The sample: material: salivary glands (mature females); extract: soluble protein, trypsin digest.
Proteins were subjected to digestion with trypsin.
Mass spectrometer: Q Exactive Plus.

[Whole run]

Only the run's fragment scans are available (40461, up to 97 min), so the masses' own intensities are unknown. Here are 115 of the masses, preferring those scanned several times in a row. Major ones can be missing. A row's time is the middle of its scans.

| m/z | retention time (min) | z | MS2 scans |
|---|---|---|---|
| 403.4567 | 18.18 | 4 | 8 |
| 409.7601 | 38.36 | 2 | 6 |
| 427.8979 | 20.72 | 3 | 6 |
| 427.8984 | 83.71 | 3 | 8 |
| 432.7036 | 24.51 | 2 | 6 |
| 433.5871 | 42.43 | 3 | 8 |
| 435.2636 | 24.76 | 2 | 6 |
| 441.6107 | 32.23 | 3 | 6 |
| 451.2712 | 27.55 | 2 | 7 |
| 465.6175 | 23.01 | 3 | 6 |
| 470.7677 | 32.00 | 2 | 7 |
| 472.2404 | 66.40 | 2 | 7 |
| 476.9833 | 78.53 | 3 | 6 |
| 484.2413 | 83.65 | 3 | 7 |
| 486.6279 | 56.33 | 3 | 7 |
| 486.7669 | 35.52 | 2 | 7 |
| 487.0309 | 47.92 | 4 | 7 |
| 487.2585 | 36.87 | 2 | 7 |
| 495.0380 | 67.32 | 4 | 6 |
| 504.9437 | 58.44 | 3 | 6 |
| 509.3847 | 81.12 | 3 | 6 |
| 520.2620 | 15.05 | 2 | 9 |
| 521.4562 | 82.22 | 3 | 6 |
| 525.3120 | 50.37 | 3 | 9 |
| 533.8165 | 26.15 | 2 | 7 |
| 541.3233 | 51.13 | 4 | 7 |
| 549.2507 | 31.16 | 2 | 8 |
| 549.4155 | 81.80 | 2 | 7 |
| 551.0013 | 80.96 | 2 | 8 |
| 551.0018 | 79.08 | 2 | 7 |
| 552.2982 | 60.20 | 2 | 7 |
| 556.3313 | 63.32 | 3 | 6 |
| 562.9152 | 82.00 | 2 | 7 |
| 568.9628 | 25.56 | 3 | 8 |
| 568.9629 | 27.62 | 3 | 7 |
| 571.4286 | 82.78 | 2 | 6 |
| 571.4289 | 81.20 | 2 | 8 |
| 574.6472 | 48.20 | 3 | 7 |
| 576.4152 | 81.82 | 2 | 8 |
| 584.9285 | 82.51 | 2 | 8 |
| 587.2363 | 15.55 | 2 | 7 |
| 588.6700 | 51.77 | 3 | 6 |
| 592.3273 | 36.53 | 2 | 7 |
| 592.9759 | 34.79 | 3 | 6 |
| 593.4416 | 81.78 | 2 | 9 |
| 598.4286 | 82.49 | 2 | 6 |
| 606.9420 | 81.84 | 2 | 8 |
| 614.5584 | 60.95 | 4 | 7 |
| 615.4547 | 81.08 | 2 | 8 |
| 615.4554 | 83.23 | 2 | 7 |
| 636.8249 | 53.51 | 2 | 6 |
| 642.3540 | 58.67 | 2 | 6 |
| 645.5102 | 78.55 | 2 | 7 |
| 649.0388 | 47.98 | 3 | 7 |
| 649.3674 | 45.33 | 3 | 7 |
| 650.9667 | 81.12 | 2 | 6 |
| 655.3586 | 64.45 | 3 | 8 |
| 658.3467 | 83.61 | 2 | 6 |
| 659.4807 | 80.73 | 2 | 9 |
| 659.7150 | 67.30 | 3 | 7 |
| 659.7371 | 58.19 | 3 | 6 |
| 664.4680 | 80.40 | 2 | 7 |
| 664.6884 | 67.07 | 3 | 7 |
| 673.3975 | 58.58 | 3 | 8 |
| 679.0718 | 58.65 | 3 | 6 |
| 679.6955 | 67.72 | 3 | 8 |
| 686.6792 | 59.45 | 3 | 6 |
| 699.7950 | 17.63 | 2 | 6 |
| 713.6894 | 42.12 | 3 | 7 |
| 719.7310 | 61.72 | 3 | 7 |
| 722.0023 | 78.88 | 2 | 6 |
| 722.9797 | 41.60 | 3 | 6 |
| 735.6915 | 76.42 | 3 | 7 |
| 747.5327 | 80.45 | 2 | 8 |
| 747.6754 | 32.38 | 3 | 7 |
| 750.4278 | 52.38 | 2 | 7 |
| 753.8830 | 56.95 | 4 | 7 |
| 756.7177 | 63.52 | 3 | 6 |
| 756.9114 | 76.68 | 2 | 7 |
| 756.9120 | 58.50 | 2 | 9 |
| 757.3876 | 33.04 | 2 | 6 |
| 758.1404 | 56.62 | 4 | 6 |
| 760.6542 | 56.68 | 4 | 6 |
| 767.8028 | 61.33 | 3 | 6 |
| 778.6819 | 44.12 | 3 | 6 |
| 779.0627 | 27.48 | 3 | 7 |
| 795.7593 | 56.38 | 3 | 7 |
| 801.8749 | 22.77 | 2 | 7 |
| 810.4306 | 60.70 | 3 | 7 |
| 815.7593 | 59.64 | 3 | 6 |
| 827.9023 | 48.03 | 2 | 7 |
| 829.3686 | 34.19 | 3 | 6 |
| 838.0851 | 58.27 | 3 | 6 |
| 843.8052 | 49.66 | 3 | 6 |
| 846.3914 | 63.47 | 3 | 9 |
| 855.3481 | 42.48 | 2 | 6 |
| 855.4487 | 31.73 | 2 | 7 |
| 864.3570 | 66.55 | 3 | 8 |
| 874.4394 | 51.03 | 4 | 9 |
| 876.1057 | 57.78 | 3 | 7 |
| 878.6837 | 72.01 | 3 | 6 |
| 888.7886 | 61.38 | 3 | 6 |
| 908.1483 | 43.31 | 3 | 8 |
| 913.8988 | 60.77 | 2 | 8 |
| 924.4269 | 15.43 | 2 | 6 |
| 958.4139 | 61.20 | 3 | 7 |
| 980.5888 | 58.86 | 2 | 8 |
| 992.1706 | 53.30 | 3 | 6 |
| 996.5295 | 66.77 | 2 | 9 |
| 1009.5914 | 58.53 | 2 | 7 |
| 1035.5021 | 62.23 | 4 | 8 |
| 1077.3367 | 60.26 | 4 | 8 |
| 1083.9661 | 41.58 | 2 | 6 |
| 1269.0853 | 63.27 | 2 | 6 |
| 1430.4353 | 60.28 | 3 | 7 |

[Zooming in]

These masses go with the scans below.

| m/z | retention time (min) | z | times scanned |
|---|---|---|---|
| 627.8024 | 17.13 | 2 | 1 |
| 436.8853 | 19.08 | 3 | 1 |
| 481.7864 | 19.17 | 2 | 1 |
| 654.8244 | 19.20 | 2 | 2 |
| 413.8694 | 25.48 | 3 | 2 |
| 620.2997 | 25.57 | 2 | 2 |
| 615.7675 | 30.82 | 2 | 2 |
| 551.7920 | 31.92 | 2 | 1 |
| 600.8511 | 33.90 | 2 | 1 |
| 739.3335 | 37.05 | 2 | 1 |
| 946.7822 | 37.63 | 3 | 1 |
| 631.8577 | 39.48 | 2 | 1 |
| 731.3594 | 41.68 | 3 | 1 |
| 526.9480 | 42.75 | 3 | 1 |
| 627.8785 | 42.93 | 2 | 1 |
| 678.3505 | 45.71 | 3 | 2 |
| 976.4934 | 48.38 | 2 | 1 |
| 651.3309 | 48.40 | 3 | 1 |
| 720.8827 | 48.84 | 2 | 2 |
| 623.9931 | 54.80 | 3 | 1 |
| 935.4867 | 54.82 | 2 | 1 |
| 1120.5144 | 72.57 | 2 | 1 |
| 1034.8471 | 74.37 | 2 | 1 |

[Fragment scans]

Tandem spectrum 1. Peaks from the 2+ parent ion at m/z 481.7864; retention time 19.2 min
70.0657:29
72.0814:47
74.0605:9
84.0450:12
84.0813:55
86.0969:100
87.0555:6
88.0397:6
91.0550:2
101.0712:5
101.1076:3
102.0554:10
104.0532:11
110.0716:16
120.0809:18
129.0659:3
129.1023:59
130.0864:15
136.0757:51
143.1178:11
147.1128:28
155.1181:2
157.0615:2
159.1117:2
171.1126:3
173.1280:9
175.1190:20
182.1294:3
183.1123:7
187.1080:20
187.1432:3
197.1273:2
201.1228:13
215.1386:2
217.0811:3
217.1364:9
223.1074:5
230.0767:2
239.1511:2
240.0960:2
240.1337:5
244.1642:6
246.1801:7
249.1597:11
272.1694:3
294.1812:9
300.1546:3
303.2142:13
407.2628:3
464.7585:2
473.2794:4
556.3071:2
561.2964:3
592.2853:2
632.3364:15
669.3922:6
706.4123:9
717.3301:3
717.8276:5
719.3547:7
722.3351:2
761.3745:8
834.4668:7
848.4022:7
Rank 1: KQAEVLFK 75%
Fragment matches: 86.0969 Imm-L/I | 129.1023 y1-H2O | 84.0813 Imm-K-NH3 | 72.0814 Imm-V | 147.1128 y1 | 120.0809 Imm-F | 130.0864 y1-NH3 | 84.0450 Imm-E-H2O | 102.0554 Imm-E | 294.1812 y2 | 706.4123 y6 | 834.4668 y7 | 669.3922 b6 | 101.0712 Imm-Q | 240.1337 b2-NH3 | 473.2794 prec-NH3++ | 407.2628 y3 | 300.1546 int. AEV | 101.1076 a1 | 556.3071 b5 | 239.1511 b2-H2O

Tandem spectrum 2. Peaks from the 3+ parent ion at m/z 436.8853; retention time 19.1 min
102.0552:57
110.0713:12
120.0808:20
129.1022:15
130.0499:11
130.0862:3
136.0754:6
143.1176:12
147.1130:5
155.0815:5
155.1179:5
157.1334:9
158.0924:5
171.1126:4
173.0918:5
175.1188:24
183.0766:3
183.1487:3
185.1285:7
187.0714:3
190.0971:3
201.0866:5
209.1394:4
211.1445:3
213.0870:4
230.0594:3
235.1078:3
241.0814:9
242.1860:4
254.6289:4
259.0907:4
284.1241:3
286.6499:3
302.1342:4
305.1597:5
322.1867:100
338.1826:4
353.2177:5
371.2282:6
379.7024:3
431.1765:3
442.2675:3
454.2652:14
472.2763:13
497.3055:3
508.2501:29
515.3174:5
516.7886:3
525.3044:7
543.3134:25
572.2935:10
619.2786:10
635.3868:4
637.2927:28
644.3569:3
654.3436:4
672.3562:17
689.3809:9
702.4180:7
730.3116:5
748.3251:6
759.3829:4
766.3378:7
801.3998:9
Rank 1: KLETAEEADFR 99%
Fragment matches: 322.1867 y2 | 102.0552 Imm-E | 508.2501 y4 | 637.2927 y5 | 543.3134 b5 | 175.1188 y1 | 120.0808 Imm-F | 672.3562 b6 | 454.2652 b4-H2O | 472.2763 b4 | 619.2786 y5-H2O | 241.0814 int. EE-H2O | 801.3998 b7 | 766.3378 y6 | 525.3044 b5-H2O | 371.2282 b3 | 748.3251 y6-H2O | 515.3174 a5 | 155.0815 int. TA-H2O | 201.0866 int. AE | 353.2177 b3-H2O | 158.0924 y1-NH3 | 305.1597 y2-NH3 | 173.0918 int. TA | 302.1342 int. ETA | 654.3436 b6-H2O | 242.1860 b2 | 254.6289 y4++ | 259.0907 int. EE | 183.0766 int. AE-H2O | 284.1241 int. ETA-H2O | 187.0714 int. AD | 644.3569 a6 | 431.1765 int. ETAE

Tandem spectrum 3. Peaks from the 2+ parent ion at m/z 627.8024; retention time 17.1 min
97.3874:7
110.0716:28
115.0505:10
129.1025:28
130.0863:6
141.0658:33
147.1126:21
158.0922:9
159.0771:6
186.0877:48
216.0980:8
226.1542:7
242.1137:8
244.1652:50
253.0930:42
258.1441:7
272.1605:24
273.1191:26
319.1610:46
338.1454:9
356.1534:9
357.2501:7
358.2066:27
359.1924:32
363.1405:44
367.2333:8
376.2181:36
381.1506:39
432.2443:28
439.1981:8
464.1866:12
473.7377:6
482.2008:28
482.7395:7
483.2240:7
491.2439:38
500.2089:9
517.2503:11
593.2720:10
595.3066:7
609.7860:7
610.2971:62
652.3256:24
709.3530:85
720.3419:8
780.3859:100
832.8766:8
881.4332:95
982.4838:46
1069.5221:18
Rank 1: GGASTTAGGYLGDK 99%
Fragment matches: 780.3859 y8 | 881.4332 y9 | 709.3530 y7 | 186.0877 b3 | 982.4838 y10 | 319.1610 y3 | 141.0658 int. AS-H2O | 129.1025 y1-H2O | 432.2443 y4 | 273.1191 b4 | 652.3256 y6 | 147.1126 y1 | 1069.5221 y11 | 115.0505 b2 | 158.0922 a3 | 356.1534 b5-H2O | 216.0980 int. GAS | 483.2240 y10-NH3++ | 482.7395 y10-H2O++ | 595.3066 y5 | 130.0863 y1-NH3 | 159.0771 int. AS

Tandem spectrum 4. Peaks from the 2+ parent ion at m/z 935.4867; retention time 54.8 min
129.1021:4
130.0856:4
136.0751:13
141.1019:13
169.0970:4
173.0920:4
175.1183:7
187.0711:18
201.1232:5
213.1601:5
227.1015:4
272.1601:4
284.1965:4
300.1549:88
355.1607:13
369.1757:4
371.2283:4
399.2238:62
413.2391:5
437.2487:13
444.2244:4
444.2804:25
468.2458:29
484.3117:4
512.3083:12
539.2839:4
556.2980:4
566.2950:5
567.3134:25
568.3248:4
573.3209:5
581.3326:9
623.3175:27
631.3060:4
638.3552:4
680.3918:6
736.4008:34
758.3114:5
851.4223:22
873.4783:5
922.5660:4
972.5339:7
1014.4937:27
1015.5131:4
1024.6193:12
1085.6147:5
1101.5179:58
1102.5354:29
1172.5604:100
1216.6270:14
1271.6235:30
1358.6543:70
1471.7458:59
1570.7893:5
Rank 1: DALVLSVASYDIGEYVR 99%
Fragment matches: 1172.5604 y10 | 300.1549 b3 | 1358.6543 y12 | 399.2238 b4 | 1471.7458 y13 | 1101.5179 y9 | 736.4008 y6 | 1271.6235 y11 | 1014.4937 y8 | 623.3175 y5 | 851.4223 y7 | 187.0711 b2 | 437.2487 y3 | 136.0751 Imm-Y | 512.3083 b5 | 581.3326 b6-H2O | 175.1183 y1 | 680.3918 b7-H2O | 201.1232 int. LS | 213.1601 int. LV | 566.2950 y4 | 1570.7893 y14 | 284.1965 int. ALV | 484.3117 a5 | 371.2283 a4 | 272.1601 a3

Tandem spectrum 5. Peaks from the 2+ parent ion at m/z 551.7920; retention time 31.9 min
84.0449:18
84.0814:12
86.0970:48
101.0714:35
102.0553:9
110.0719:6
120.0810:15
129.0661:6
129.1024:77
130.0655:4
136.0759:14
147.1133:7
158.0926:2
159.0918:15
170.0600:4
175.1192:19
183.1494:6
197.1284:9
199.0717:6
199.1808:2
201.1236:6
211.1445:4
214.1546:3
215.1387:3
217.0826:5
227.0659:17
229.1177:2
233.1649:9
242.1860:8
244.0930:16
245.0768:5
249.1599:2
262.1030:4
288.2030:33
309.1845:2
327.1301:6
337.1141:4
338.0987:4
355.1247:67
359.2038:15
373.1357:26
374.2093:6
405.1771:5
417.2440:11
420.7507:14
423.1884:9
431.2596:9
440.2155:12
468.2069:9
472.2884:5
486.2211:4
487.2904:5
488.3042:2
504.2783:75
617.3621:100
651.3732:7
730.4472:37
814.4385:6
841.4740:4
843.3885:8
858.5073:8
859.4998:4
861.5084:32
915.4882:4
Rank 1: EDQLLSELR 99%
Fragment matches: 617.3621 y5 | 504.2783 y4 | 355.1247 b3-H2O | 86.0970 Imm-L/I | 730.4472 y6 | 101.0714 Imm-Q | 288.2030 y2 | 373.1357 b3 | 175.1192 y1 | 84.0449 Imm-E-H2O | 227.0659 b2-H2O | 244.0930 int. DQ | 420.7507 y7-H2O++ | 417.2440 y3 | 468.2069 b4-H2O | 102.0553 a1 | 858.5073 y7 | 201.1236 int. LS | 217.0826 a2 | 245.0768 b2 | 486.2211 b4 | 841.4740 y7-NH3 | 158.0926 y1-NH3 | 309.1845 y5++

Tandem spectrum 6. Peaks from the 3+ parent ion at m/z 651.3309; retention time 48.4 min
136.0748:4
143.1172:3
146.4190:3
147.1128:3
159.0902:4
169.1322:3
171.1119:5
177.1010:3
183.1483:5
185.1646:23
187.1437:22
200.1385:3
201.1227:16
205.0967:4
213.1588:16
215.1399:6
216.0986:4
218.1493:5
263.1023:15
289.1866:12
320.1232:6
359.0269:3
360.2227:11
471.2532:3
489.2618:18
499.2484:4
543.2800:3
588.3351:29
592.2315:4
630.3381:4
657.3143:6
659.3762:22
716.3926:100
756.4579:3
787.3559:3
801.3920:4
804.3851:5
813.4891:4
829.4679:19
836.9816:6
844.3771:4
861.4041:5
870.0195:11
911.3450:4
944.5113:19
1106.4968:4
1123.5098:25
Rank 1: LVSQDNFGFDLGAVEAAAK 99%
Fragment matches: 716.3926 y8 | 588.3351 y6 | 1123.5098 b10 | 185.1646 a2 | 659.3762 y7 | 829.4679 y9 | 944.5113 y10 | 489.2618 y5 | 213.1588 b2 | 201.1227 y2-NH3 | 263.1023 int. FD | 289.1866 y3 | 360.2227 y4 | 320.1232 int. GFD | 657.3143 b6 | 861.4041 b8 | 218.1493 y2 | 804.3851 b7 | 171.1119 int. LG | 205.0967 int. FG | 1106.4968 b10-NH3 | 216.0986 int. SQ | 844.3771 b8-NH3 | 471.2532 y5-H2O | 787.3559 b7-NH3 | 147.1128 y1 | 143.1172 int. LG-CO | 543.2800 b5 | 177.1010 int. FG-CO | 200.1385 y2-H2O

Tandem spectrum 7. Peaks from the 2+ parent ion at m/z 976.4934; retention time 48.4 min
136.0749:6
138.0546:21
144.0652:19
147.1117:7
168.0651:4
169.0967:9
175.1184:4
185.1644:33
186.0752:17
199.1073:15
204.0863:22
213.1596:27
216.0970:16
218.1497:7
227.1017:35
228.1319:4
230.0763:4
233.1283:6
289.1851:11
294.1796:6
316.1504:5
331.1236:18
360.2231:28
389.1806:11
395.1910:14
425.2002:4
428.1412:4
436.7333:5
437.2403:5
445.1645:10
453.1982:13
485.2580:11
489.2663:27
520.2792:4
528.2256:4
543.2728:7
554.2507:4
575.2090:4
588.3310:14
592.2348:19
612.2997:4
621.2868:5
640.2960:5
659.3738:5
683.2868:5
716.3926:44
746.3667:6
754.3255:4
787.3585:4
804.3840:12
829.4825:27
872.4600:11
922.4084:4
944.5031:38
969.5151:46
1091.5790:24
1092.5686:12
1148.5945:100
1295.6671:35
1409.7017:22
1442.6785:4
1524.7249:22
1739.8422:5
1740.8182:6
The same neutral mass as scan 6, in a different charge state and at about the same time. The peaks in common include scan 6's y3, y4, y5, y6, y7, y8, y9 and y10.
Rank 1: LVSQDNFGFDLGAVEAAAK 99%
Fragment matches: 1148.5945 y12 | 716.3926 y8 | 944.5031 y10 | 1295.6671 y13 | 185.1644 a2 | 360.2231 y4 | 489.2663 y5 | 213.1596 b2 | 829.4825 y9 | 1091.5790 y11 | 1409.7017 y14 | 1524.7249 y15 | 331.1236 int. SQD | 216.0970 int. SQ | 588.3310 y6 | 804.3840 b7 | 289.1851 y3 | 445.1645 int. SQDN | 218.1497 y2 | 147.1117 y1 | 543.2728 b5 | 659.3738 y7 | 1739.8422 y17 | 640.2960 b6-NH3 | 228.1319 int. GAV | 787.3585 b7-NH3 | 230.0763 int. DN

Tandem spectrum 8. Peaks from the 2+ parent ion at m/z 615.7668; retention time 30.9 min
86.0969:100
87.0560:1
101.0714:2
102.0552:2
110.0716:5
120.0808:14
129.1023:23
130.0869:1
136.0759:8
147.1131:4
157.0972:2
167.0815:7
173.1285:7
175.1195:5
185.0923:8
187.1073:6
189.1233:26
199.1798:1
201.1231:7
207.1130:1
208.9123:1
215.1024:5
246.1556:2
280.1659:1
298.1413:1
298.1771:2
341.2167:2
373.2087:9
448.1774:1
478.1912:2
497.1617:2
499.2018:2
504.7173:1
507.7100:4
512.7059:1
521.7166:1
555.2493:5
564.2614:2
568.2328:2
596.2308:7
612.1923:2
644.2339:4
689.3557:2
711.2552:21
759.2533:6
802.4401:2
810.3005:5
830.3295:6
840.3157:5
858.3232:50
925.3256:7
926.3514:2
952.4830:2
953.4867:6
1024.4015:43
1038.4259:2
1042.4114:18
Rank 1: VDDEHDFPSLG 98%
Fragment matches: 86.0969 Imm-L/I | 858.3232 b7 | 1024.4015 b9-H2O | 189.1233 y2 | 711.2552 b6 | 1042.4114 b9 | 120.0808 Imm-F | 373.2087 y4 | 185.0923 int. PS | 173.1285 int. SL-CO | 167.0815 int. PS-H2O | 201.1231 int. SL | 596.2308 b5 | 830.3295 a7 | 187.1073 a2 | 840.3157 b7-H2O | 110.0716 Imm-H | 215.1024 b2 | 478.1912 b8++ | 568.2328 a5 | 157.0972 int. PS-CO | 497.1617 int. DDEH | 298.1771 int. PSL | 102.0552 Imm-E | 280.1659 int. PSL-H2O | 521.7166 b9++ | 512.7059 b9-H2O++

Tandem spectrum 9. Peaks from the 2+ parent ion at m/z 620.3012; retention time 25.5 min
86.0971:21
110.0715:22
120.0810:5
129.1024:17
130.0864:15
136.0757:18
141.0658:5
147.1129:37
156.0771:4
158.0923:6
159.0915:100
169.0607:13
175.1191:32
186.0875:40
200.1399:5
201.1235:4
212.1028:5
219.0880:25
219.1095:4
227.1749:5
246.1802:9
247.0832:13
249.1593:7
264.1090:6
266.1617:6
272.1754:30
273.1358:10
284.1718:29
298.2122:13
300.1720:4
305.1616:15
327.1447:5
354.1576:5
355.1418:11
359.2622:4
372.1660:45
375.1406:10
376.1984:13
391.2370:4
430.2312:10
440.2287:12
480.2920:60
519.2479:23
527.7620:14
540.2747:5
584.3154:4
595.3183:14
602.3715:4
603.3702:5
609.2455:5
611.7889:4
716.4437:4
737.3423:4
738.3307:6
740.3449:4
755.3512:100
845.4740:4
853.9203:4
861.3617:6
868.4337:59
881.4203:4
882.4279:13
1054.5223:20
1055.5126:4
Rank 1: ANWIC(cam)DPVHK 99%
Fragment matches: 159.0915 Imm-W | 755.3512 y6 | 480.2920 y4 | 868.4337 y7 | 372.1660 b3 | 186.0875 b2 | 147.1129 y1 | 272.1754 int. WI-CO | 284.1718 y2 | 519.2479 y8-NH3++ | 110.0715 Imm-H | 86.0971 Imm-L/I | 1054.5223 y8 | 129.1024 y1-H2O | 130.0864 y1-NH3 | 595.3183 y5 | 527.7620 y8++ | 169.0607 b2-NH3 | 355.1418 b3-NH3 | 738.3307 y6-NH3 | 266.1617 y2-H2O | 158.0923 a2 | 354.1576 b3-H2O | 611.7889 prec-NH3++ | 737.3423 y6-H2O | 300.1720 int. WI

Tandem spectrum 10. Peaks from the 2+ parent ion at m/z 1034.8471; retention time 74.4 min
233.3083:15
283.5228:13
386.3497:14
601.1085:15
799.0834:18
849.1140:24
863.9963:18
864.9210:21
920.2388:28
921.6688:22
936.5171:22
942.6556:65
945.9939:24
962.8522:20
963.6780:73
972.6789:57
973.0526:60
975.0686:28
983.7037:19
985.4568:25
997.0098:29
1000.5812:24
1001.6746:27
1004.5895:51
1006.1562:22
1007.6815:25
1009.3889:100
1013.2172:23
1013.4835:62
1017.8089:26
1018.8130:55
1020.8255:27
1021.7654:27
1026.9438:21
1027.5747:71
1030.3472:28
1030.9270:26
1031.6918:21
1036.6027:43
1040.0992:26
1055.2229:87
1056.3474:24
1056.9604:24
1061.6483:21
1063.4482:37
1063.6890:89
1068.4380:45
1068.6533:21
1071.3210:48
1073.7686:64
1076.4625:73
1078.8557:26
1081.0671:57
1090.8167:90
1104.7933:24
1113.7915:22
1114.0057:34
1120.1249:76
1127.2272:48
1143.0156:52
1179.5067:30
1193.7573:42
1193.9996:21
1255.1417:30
Rank 1: unidentified

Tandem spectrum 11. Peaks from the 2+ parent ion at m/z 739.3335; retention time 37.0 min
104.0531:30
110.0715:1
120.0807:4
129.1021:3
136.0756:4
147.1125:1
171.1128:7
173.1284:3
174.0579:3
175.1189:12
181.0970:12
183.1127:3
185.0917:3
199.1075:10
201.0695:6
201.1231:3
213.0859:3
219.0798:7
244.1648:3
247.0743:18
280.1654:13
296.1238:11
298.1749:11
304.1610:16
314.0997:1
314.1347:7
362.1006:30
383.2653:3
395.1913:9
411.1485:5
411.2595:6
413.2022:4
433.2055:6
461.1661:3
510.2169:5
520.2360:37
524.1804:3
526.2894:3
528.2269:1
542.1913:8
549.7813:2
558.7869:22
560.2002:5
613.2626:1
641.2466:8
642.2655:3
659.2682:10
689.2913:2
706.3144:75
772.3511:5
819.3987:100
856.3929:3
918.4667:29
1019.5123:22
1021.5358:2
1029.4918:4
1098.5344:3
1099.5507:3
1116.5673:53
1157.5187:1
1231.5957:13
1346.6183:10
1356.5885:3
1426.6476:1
Rank 1: MDDPTVLWSEER 99%
Fragment matches: 819.3987 y6 | 706.3144 y5 | 1116.5673 y9 | 520.2360 y4 | 104.0531 Imm-M | 362.1006 b3 | 918.4667 y7 | 1019.5123 y8 | 558.7869 y9++ | 247.0743 b2 | 304.1610 y2 | 1231.5957 y10 | 280.1654 int. PTV-H2O | 181.0970 int. PT-H2O | 175.1189 y1 | 298.1749 int. PTV | 296.1238 int. DPT-H2O | 199.1075 int. PT | 659.2682 b6 | 1346.6183 y11 | 542.1913 b5-H2O | 219.0798 a2 | 171.1128 int. PT-CO | 314.1347 int. DPT | 411.2595 int. PTVL | 433.2055 y3 | 772.3511 b7 | 560.2002 b5 | 413.2022 int. DPTV | 185.0917 int. DP-CO | 173.1284 int. TV-CO | 213.0859 int. DP | 183.1127 int. TV-H2O | 201.1231 int. TV | 549.7813 y9-H2O++ | 689.2913 y5-NH3

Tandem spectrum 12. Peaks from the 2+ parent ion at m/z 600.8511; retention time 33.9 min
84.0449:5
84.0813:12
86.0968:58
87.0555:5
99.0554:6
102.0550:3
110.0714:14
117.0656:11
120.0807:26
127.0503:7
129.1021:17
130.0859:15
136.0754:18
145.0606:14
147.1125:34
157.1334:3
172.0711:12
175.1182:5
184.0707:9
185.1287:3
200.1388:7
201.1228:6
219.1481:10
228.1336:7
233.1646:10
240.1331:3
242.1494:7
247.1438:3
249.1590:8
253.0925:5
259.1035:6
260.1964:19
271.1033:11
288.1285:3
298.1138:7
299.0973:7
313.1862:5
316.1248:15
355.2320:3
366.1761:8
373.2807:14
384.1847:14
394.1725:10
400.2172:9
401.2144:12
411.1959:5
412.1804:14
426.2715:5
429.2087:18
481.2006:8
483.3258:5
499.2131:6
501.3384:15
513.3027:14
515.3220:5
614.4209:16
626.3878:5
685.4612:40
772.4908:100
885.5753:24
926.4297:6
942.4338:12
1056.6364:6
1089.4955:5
Rank 1: GSGNLSAIQIIK 99%
Fragment matches: 772.4908 y7 | 86.0968 Imm-L/I | 685.4612 y6 | 147.1125 y1 | 885.5753 y8 | 260.1964 y2 | 429.2087 b5 | 129.1021 y1-H2O | 614.4209 y5 | 130.0859 y1-NH3 | 501.3384 y4 | 316.1248 b4 | 412.1804 b5-NH3 | 373.2807 y3 | 145.0606 b2 | 84.0813 Imm-K-NH3 | 401.2144 a5 | 172.0711 int. GN | 117.0656 a2 | 400.2172 int. SAIQ | 184.0707 b3-H2O | 242.1494 int. IQ | 200.1388 int. NL-CO | 228.1336 int. NL | 298.1138 b4-H2O | 127.0503 b2-H2O | 299.0973 b4-NH3 | 1056.6364 y10 | 259.1035 int. SGN | 201.1228 int. LS | 499.2131 b6-NH3 | 313.1862 int. AIQ | 87.0555 Imm-N | 411.1959 b5-H2O | 84.0449 Imm-Q-NH3 | 426.2715 int. AIQI | 483.3258 y4-H2O | 355.2320 int. IQI | 157.1334 int. AI-CO | 288.1285 a4 | 185.1287 int. AI

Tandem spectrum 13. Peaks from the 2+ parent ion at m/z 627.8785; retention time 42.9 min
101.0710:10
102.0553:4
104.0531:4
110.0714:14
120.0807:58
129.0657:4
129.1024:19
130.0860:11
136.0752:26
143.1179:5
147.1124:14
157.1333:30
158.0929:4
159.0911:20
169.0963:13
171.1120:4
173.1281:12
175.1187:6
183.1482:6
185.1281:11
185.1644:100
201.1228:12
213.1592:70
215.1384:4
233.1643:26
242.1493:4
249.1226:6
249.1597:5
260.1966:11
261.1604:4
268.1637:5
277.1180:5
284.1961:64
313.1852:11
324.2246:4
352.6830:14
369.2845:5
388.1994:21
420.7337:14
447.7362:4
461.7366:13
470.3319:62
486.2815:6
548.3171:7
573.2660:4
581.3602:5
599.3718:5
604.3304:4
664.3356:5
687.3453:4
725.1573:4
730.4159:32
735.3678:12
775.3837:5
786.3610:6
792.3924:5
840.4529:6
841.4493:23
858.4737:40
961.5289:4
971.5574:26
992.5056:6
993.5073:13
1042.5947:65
Rank 1: VIAIQMEPILK 99%
Fragment matches: 185.1644 a2 | 213.1592 b2 | 1042.5947 y9 | 284.1961 b3 | 470.3319 y4 | 858.4737 y7 | 730.4159 y6 | 157.1333 int. IA-CO | 971.5574 y8 | 841.4493 y7-NH3 | 129.1024 y1-H2O | 147.1124 y1 | 420.7337 y7-H2O++ | 130.0860 y1-NH3 | 185.1281 int. IA | 313.1852 int. AIQ | 260.1966 y2 | 101.0710 Imm-Q | 486.2815 y8++ | 581.3602 y5-H2O | 599.3718 y5 | 104.0531 Imm-M | 102.0553 Imm-E | 242.1493 int. IQ | 324.2246 int. PIL

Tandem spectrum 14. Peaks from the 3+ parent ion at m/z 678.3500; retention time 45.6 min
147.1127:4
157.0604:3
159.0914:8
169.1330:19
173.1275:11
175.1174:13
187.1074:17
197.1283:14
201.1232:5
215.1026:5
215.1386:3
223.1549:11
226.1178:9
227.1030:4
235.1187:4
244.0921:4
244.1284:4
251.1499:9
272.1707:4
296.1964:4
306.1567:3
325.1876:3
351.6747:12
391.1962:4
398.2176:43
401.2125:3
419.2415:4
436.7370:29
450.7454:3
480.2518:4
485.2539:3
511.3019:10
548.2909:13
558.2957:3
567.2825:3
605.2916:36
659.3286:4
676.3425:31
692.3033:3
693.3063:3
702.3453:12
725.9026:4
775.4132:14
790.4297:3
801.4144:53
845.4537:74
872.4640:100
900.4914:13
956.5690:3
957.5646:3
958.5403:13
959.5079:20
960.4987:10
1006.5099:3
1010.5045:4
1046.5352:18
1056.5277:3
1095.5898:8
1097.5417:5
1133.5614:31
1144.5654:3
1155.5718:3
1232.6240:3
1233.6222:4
Rank 1: DKFDVPVVSSSPVQELMR 99%
Fragment matches: 872.4640 y7 | 801.4144 b7 | 605.2916 b5 | 1133.5614 y10 | 676.3425 y5 | 436.7370 y7++ | 959.5079 y8 | 169.1330 int. VP-CO | 1046.5352 y9 | 187.1074 int. VS | 197.1283 int. VP | 775.4132 y6 | 900.4914 b8 | 175.1174 y1 | 548.2909 y4 | 351.6747 b6++ | 702.3453 b6 | 226.1178 b2-H2O | 215.1026 int. DV | 419.2415 y3 | 659.3286 y5-NH3 | 296.1964 int. VPV | 391.1962 b3 | 227.1030 b2-NH3 | 244.1284 b2 | 480.2518 y8++ | 450.7454 b8++ | 1144.5654 b11-NH3 | 306.1567 y2 | 325.1876 int. PVQ | 567.2825 y10++ | 1056.5277 b10-H2O | 1232.6240 y11 | 401.2125 b7++ | 485.2539 b9-H2O++

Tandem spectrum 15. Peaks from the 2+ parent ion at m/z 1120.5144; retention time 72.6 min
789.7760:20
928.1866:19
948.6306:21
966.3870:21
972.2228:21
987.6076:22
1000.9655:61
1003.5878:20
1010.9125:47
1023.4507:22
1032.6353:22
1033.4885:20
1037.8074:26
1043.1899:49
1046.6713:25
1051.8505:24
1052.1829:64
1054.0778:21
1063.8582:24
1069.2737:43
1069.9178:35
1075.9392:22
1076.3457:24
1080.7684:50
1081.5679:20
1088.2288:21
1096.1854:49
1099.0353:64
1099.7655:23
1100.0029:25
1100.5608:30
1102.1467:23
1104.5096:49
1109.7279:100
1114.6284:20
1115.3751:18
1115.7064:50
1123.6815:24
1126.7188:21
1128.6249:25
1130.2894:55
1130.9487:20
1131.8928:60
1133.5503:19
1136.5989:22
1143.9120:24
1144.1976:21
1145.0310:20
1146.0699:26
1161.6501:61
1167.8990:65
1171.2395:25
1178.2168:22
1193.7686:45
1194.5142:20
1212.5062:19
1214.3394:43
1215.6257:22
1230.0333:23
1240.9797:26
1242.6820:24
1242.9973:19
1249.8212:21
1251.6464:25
Rank 1: no peptide assigned

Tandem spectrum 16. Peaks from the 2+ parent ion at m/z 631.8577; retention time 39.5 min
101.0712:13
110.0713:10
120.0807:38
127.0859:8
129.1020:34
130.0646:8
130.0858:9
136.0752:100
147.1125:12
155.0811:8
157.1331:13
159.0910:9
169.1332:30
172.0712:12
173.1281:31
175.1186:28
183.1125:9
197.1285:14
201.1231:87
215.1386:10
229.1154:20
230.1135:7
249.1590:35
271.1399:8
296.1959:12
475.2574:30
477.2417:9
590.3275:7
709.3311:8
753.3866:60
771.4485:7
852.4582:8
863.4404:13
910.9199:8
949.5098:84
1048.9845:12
Rank 1: LSLPVYLNSTR 99%
Fragment matches: 136.0752 Imm-Y | 201.1231 b2 | 949.5098 y8 | 753.3866 y6 | 173.1281 a2 | 475.2574 y8++ | 169.1332 int. PV-CO | 175.1186 y1 | 197.1285 int. PV | 296.1959 b3-H2O | 477.2417 y4 | 183.1125 b2-H2O | 852.4582 y7 | 590.3275 y5

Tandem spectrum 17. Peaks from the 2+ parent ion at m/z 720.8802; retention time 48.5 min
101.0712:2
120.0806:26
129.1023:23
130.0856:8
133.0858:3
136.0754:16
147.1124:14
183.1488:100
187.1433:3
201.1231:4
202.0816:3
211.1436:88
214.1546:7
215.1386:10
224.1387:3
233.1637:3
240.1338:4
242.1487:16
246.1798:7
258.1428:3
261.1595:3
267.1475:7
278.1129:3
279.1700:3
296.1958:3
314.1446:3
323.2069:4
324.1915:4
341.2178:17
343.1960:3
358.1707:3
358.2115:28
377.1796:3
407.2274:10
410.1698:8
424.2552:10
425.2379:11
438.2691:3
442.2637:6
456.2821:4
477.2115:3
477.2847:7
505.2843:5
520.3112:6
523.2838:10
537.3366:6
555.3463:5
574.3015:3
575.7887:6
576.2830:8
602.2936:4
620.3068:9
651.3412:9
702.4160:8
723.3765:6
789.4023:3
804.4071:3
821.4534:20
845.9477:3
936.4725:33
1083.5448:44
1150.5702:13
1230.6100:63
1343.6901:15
Rank 1: PLFFDVAQNYVK 99%
Fragment matches: 183.1488 a2 | 211.1436 b2 | 1230.6100 y10 | 1083.5448 y9 | 936.4725 y8 | 358.2115 b3 | 120.0806 Imm-F | 129.1023 y1-H2O | 821.4534 y7 | 136.0754 Imm-Y | 1343.6901 y11 | 147.1124 y1 | 523.2838 y4 | 651.3412 y5 | 620.3068 b5 | 410.1698 int. FFD | 130.0856 y1-NH3 | 246.1798 y2 | 477.2847 a4 | 505.2843 b4 | 602.2936 b5-H2O | 233.1637 int. LF-CO | 477.2115 int. AQNY | 261.1595 int. LF | 278.1129 int. NY | 377.1796 int. NYV | 314.1446 int. AQN | 101.0712 Imm-Q

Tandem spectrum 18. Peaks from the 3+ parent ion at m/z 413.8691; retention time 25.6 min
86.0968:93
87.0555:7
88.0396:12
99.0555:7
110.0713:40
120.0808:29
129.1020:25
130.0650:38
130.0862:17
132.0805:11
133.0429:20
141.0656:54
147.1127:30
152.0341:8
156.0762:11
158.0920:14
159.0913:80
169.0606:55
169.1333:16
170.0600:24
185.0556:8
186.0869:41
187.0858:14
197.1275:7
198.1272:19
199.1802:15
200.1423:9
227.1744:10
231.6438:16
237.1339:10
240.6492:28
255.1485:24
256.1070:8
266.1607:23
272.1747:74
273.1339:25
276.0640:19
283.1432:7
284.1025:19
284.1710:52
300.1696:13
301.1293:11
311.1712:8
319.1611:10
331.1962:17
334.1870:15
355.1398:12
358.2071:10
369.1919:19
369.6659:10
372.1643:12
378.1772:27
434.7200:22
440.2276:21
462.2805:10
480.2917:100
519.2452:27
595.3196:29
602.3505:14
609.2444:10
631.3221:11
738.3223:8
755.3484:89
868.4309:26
Same neutral mass as scan 9, at another charge and at about the same time. Recurring here: scan 9's b2, b3, y1, y2, y4, y5, y6 and y7.
Rank 1: ANWIC(cam)DPVHK 99%
Fragment matches: 480.2917 y4 | 86.0968 Imm-L/I | 755.3484 y6 | 159.0913 Imm-W | 272.1747 int. WI-CO | 169.0606 b2-NH3 | 284.1710 y2 | 186.0869 b2 | 110.0713 Imm-H | 147.1127 y1 | 595.3196 y5 | 240.6492 y4++ | 378.1772 y6++ | 519.2452 y8-NH3++ | 868.4309 y7 | 129.1020 y1-H2O | 273.1339 int. NW-CO | 266.1607 y2-H2O | 434.7200 y7++ | 133.0429 Imm-C(cam) | 276.0640 int. C(cam)D | 130.0862 y1-NH3 | 169.1333 int. PV-CO | 334.1870 int. PVH | 158.0920 a2 | 300.1696 int. WI | 372.1643 b3 | 355.1398 b3-NH3 | 88.0396 Imm-D | 301.1293 int. NW | 369.6659 y6-NH3++ | 462.2805 y4-H2O | 237.1339 int. VH | 738.3223 y6-NH3 | 197.1275 int. PV | 87.0555 Imm-N

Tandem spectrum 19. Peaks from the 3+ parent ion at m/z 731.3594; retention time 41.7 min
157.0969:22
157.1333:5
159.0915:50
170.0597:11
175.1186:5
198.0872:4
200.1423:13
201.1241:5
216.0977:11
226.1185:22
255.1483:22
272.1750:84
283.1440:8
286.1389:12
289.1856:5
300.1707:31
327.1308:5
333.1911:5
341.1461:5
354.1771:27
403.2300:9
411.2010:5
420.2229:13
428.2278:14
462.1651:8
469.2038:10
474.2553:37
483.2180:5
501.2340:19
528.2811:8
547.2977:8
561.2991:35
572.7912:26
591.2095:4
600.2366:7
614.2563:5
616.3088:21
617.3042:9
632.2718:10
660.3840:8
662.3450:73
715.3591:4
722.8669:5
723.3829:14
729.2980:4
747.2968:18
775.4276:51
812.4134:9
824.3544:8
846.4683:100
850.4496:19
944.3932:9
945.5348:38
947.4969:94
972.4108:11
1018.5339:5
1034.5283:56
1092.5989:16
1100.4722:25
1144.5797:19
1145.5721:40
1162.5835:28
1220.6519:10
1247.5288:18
Rank 1: GVESGAMDPQQFVAITSANAAK 99%
Fragment matches: 846.4683 y9 | 662.3450 y7 | 775.4276 y8 | 945.5348 y10 | 561.2991 y6 | 354.1771 int. PQQ | 1100.4722 b11 | 157.0969 b2 | 501.2340 b6 | 747.2968 b8 | 1247.5288 b12 | 1092.5989 y11 | 723.3829 y14++ | 286.1389 b3 | 216.0977 int. SGA | 972.4108 b10 | 469.2038 int. DPQQ | 632.2718 b7 | 1220.6519 y12 | 403.2300 y4 | 289.1856 y3 | 201.1241 y2-NH3 | 341.1461 int. DPQ | 614.2563 b7-H2O | 483.2180 b6-H2O | 729.2980 b8-H2O | 198.0872 int. SGA-H2O

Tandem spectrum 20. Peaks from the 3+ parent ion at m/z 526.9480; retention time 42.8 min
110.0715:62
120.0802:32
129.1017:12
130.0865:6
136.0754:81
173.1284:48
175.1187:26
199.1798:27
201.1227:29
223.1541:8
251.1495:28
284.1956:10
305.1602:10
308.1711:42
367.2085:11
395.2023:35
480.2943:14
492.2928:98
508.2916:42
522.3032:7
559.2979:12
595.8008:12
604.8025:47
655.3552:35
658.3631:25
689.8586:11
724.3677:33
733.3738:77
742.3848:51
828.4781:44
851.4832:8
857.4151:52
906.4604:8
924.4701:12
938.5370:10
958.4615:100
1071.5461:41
Rank 1: LSGLHLTN(deam)SYGLFR 99%
Fragment matches: 958.4615 y8 | 492.2928 y4 | 136.0754 Imm-Y | 733.3738 y13++ | 110.0715 Imm-H | 857.4151 y7 | 742.3848 y6 | 173.1284 a2 | 604.8025 y10++ | 308.1711 int. GLH | 508.2916 b5 | 1071.5461 y9 | 655.3552 y5 | 395.2023 int. SGLH | 120.0802 Imm-F | 201.1227 b2 | 251.1495 int. LH | 175.1187 y1 | 480.2943 a5 | 924.4701 b9 | 595.8008 y10-H2O++ | 689.8586 y12++ | 305.1602 y2-NH3 | 223.1541 int. LH-CO | 906.4604 b9-H2O

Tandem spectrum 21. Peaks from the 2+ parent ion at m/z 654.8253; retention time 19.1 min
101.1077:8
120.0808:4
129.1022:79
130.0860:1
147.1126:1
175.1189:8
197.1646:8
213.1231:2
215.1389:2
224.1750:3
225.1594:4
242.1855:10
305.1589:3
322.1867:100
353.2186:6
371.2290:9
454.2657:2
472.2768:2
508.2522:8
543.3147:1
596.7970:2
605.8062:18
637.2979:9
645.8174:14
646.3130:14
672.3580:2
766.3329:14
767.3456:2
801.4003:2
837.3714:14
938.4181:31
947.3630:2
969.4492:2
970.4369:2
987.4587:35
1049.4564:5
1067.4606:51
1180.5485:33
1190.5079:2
The same neutral mass as scan 2, at another charge and at about the same time. Shared peaks include scan 2's b5, b6, b7, y1, y2, y4, y5 and y6.
Rank 1: KLETAEEADFR 99%
Fragment matches: 322.1867 y2 | 1067.4606 y9 | 987.4587 b9 | 1180.5485 y10 | 938.4181 y8 | 766.3329 y6 | 837.3714 y7 | 646.3130 prec-NH3++ | 645.8174 prec-H2O++ | 242.1855 b2 | 637.2979 y5 | 371.2290 b3 | 175.1189 y1 | 508.2522 y4 | 101.1077 a1 | 353.2186 b3-H2O | 1049.4564 y9-H2O | 120.0808 Imm-F | 225.1594 b2-NH3 | 224.1750 b2-H2O | 305.1589 y2-NH3 | 801.4003 b7 | 969.4492 b9-H2O | 454.2657 b4-H2O | 472.2768 b4 | 672.3580 b6 | 970.4369 b9-NH3 | 543.3147 b5

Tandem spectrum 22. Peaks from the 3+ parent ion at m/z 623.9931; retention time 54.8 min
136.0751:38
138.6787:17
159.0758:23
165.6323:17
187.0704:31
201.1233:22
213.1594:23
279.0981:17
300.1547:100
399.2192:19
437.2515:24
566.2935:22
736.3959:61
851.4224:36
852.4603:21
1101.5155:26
The same neutral mass as scan 4, at another charge and at about the same time. Recurring here: that scan's b2, b3, b4, y3, y4, y6, y7 and y9.
Rank 1: DALVLSVASYDIGEYVR 98%
Fragment matches: 300.1547 b3 | 736.3959 y6 | 136.0751 Imm-Y | 851.4224 y7 | 187.0704 b2 | 1101.5155 y9 | 437.2515 y3 | 159.0758 a2 | 213.1594 int. LV | 566.2935 y4 | 201.1233 int. LS | 399.2192 b4 | 279.0981 int. YD

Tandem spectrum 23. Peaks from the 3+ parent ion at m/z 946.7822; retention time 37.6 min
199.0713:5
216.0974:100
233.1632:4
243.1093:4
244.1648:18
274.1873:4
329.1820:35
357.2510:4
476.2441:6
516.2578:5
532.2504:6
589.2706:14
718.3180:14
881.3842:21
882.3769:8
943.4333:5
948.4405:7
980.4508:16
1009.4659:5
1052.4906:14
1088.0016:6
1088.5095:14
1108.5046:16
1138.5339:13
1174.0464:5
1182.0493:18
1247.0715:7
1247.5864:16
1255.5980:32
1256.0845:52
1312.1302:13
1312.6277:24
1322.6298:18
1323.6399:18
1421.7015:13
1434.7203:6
Rank 1: SQIFSTASDNQHTVTIQVYEGERPM 99%
Fragment matches: 216.0974 b2 | 329.1820 b3 | 1255.5980 y22++ | 1312.6277 y23++ iso1 | 881.3842 y7 | 1323.6399 y11 iso1 | 1182.0493 y21++ | 1322.6298 y11 | 980.4508 y8 | 1108.5046 y9 | 718.3180 y6 | 589.2706 y5 | 1088.5095 y19++ iso1 | 1052.4906 y18++ | 1312.1302 y23++ | 1138.5339 y20++ | 1421.7015 y12 | 1247.0715 y22-NH3++ | 532.2504 y4 | 1088.0016 y19++ | 476.2441 b4 | 199.0713 b2-NH3 | 243.1093 int. NQ

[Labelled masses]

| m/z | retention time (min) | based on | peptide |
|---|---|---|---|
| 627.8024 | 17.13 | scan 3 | GGASTTAGGYLGDK |
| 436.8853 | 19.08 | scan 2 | KLETAEEADFR |
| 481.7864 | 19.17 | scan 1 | KQAEVLFK (uncertain) |
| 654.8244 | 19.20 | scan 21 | KLETAEEADFR |
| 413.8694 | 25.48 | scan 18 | ANWIC(cam)DPVHK |
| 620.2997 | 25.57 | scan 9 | ANWIC(cam)DPVHK |
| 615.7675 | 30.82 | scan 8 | VDDEHDFPSLG |
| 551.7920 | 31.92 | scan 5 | EDQLLSELR |
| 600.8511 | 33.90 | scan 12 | GSGNLSAIQIIK |
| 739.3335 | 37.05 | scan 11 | MDDPTVLWSEER |
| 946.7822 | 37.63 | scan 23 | SQIFSTASDNQHTVTIQVYEGERPM |
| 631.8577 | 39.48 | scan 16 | LSLPVYLNSTR |
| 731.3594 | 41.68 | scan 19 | GVESGAMDPQQFVAITSANAAK |
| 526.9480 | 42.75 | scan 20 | LSGLHLTN(deam)SYGLFR |
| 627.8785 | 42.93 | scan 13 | VIAIQMEPILK |
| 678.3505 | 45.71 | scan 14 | DKFDVPVVSSSPVQELMR |
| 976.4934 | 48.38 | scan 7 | LVSQDNFGFDLGAVEAAAK |
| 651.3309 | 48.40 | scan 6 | LVSQDNFGFDLGAVEAAAK |
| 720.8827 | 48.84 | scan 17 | PLFFDVAQNYVK |
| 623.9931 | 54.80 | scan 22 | DALVLSVASYDIGEYVR |
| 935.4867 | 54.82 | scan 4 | DALVLSVASYDIGEYVR |
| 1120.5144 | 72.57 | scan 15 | not assigned |
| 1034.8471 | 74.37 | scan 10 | not assigned |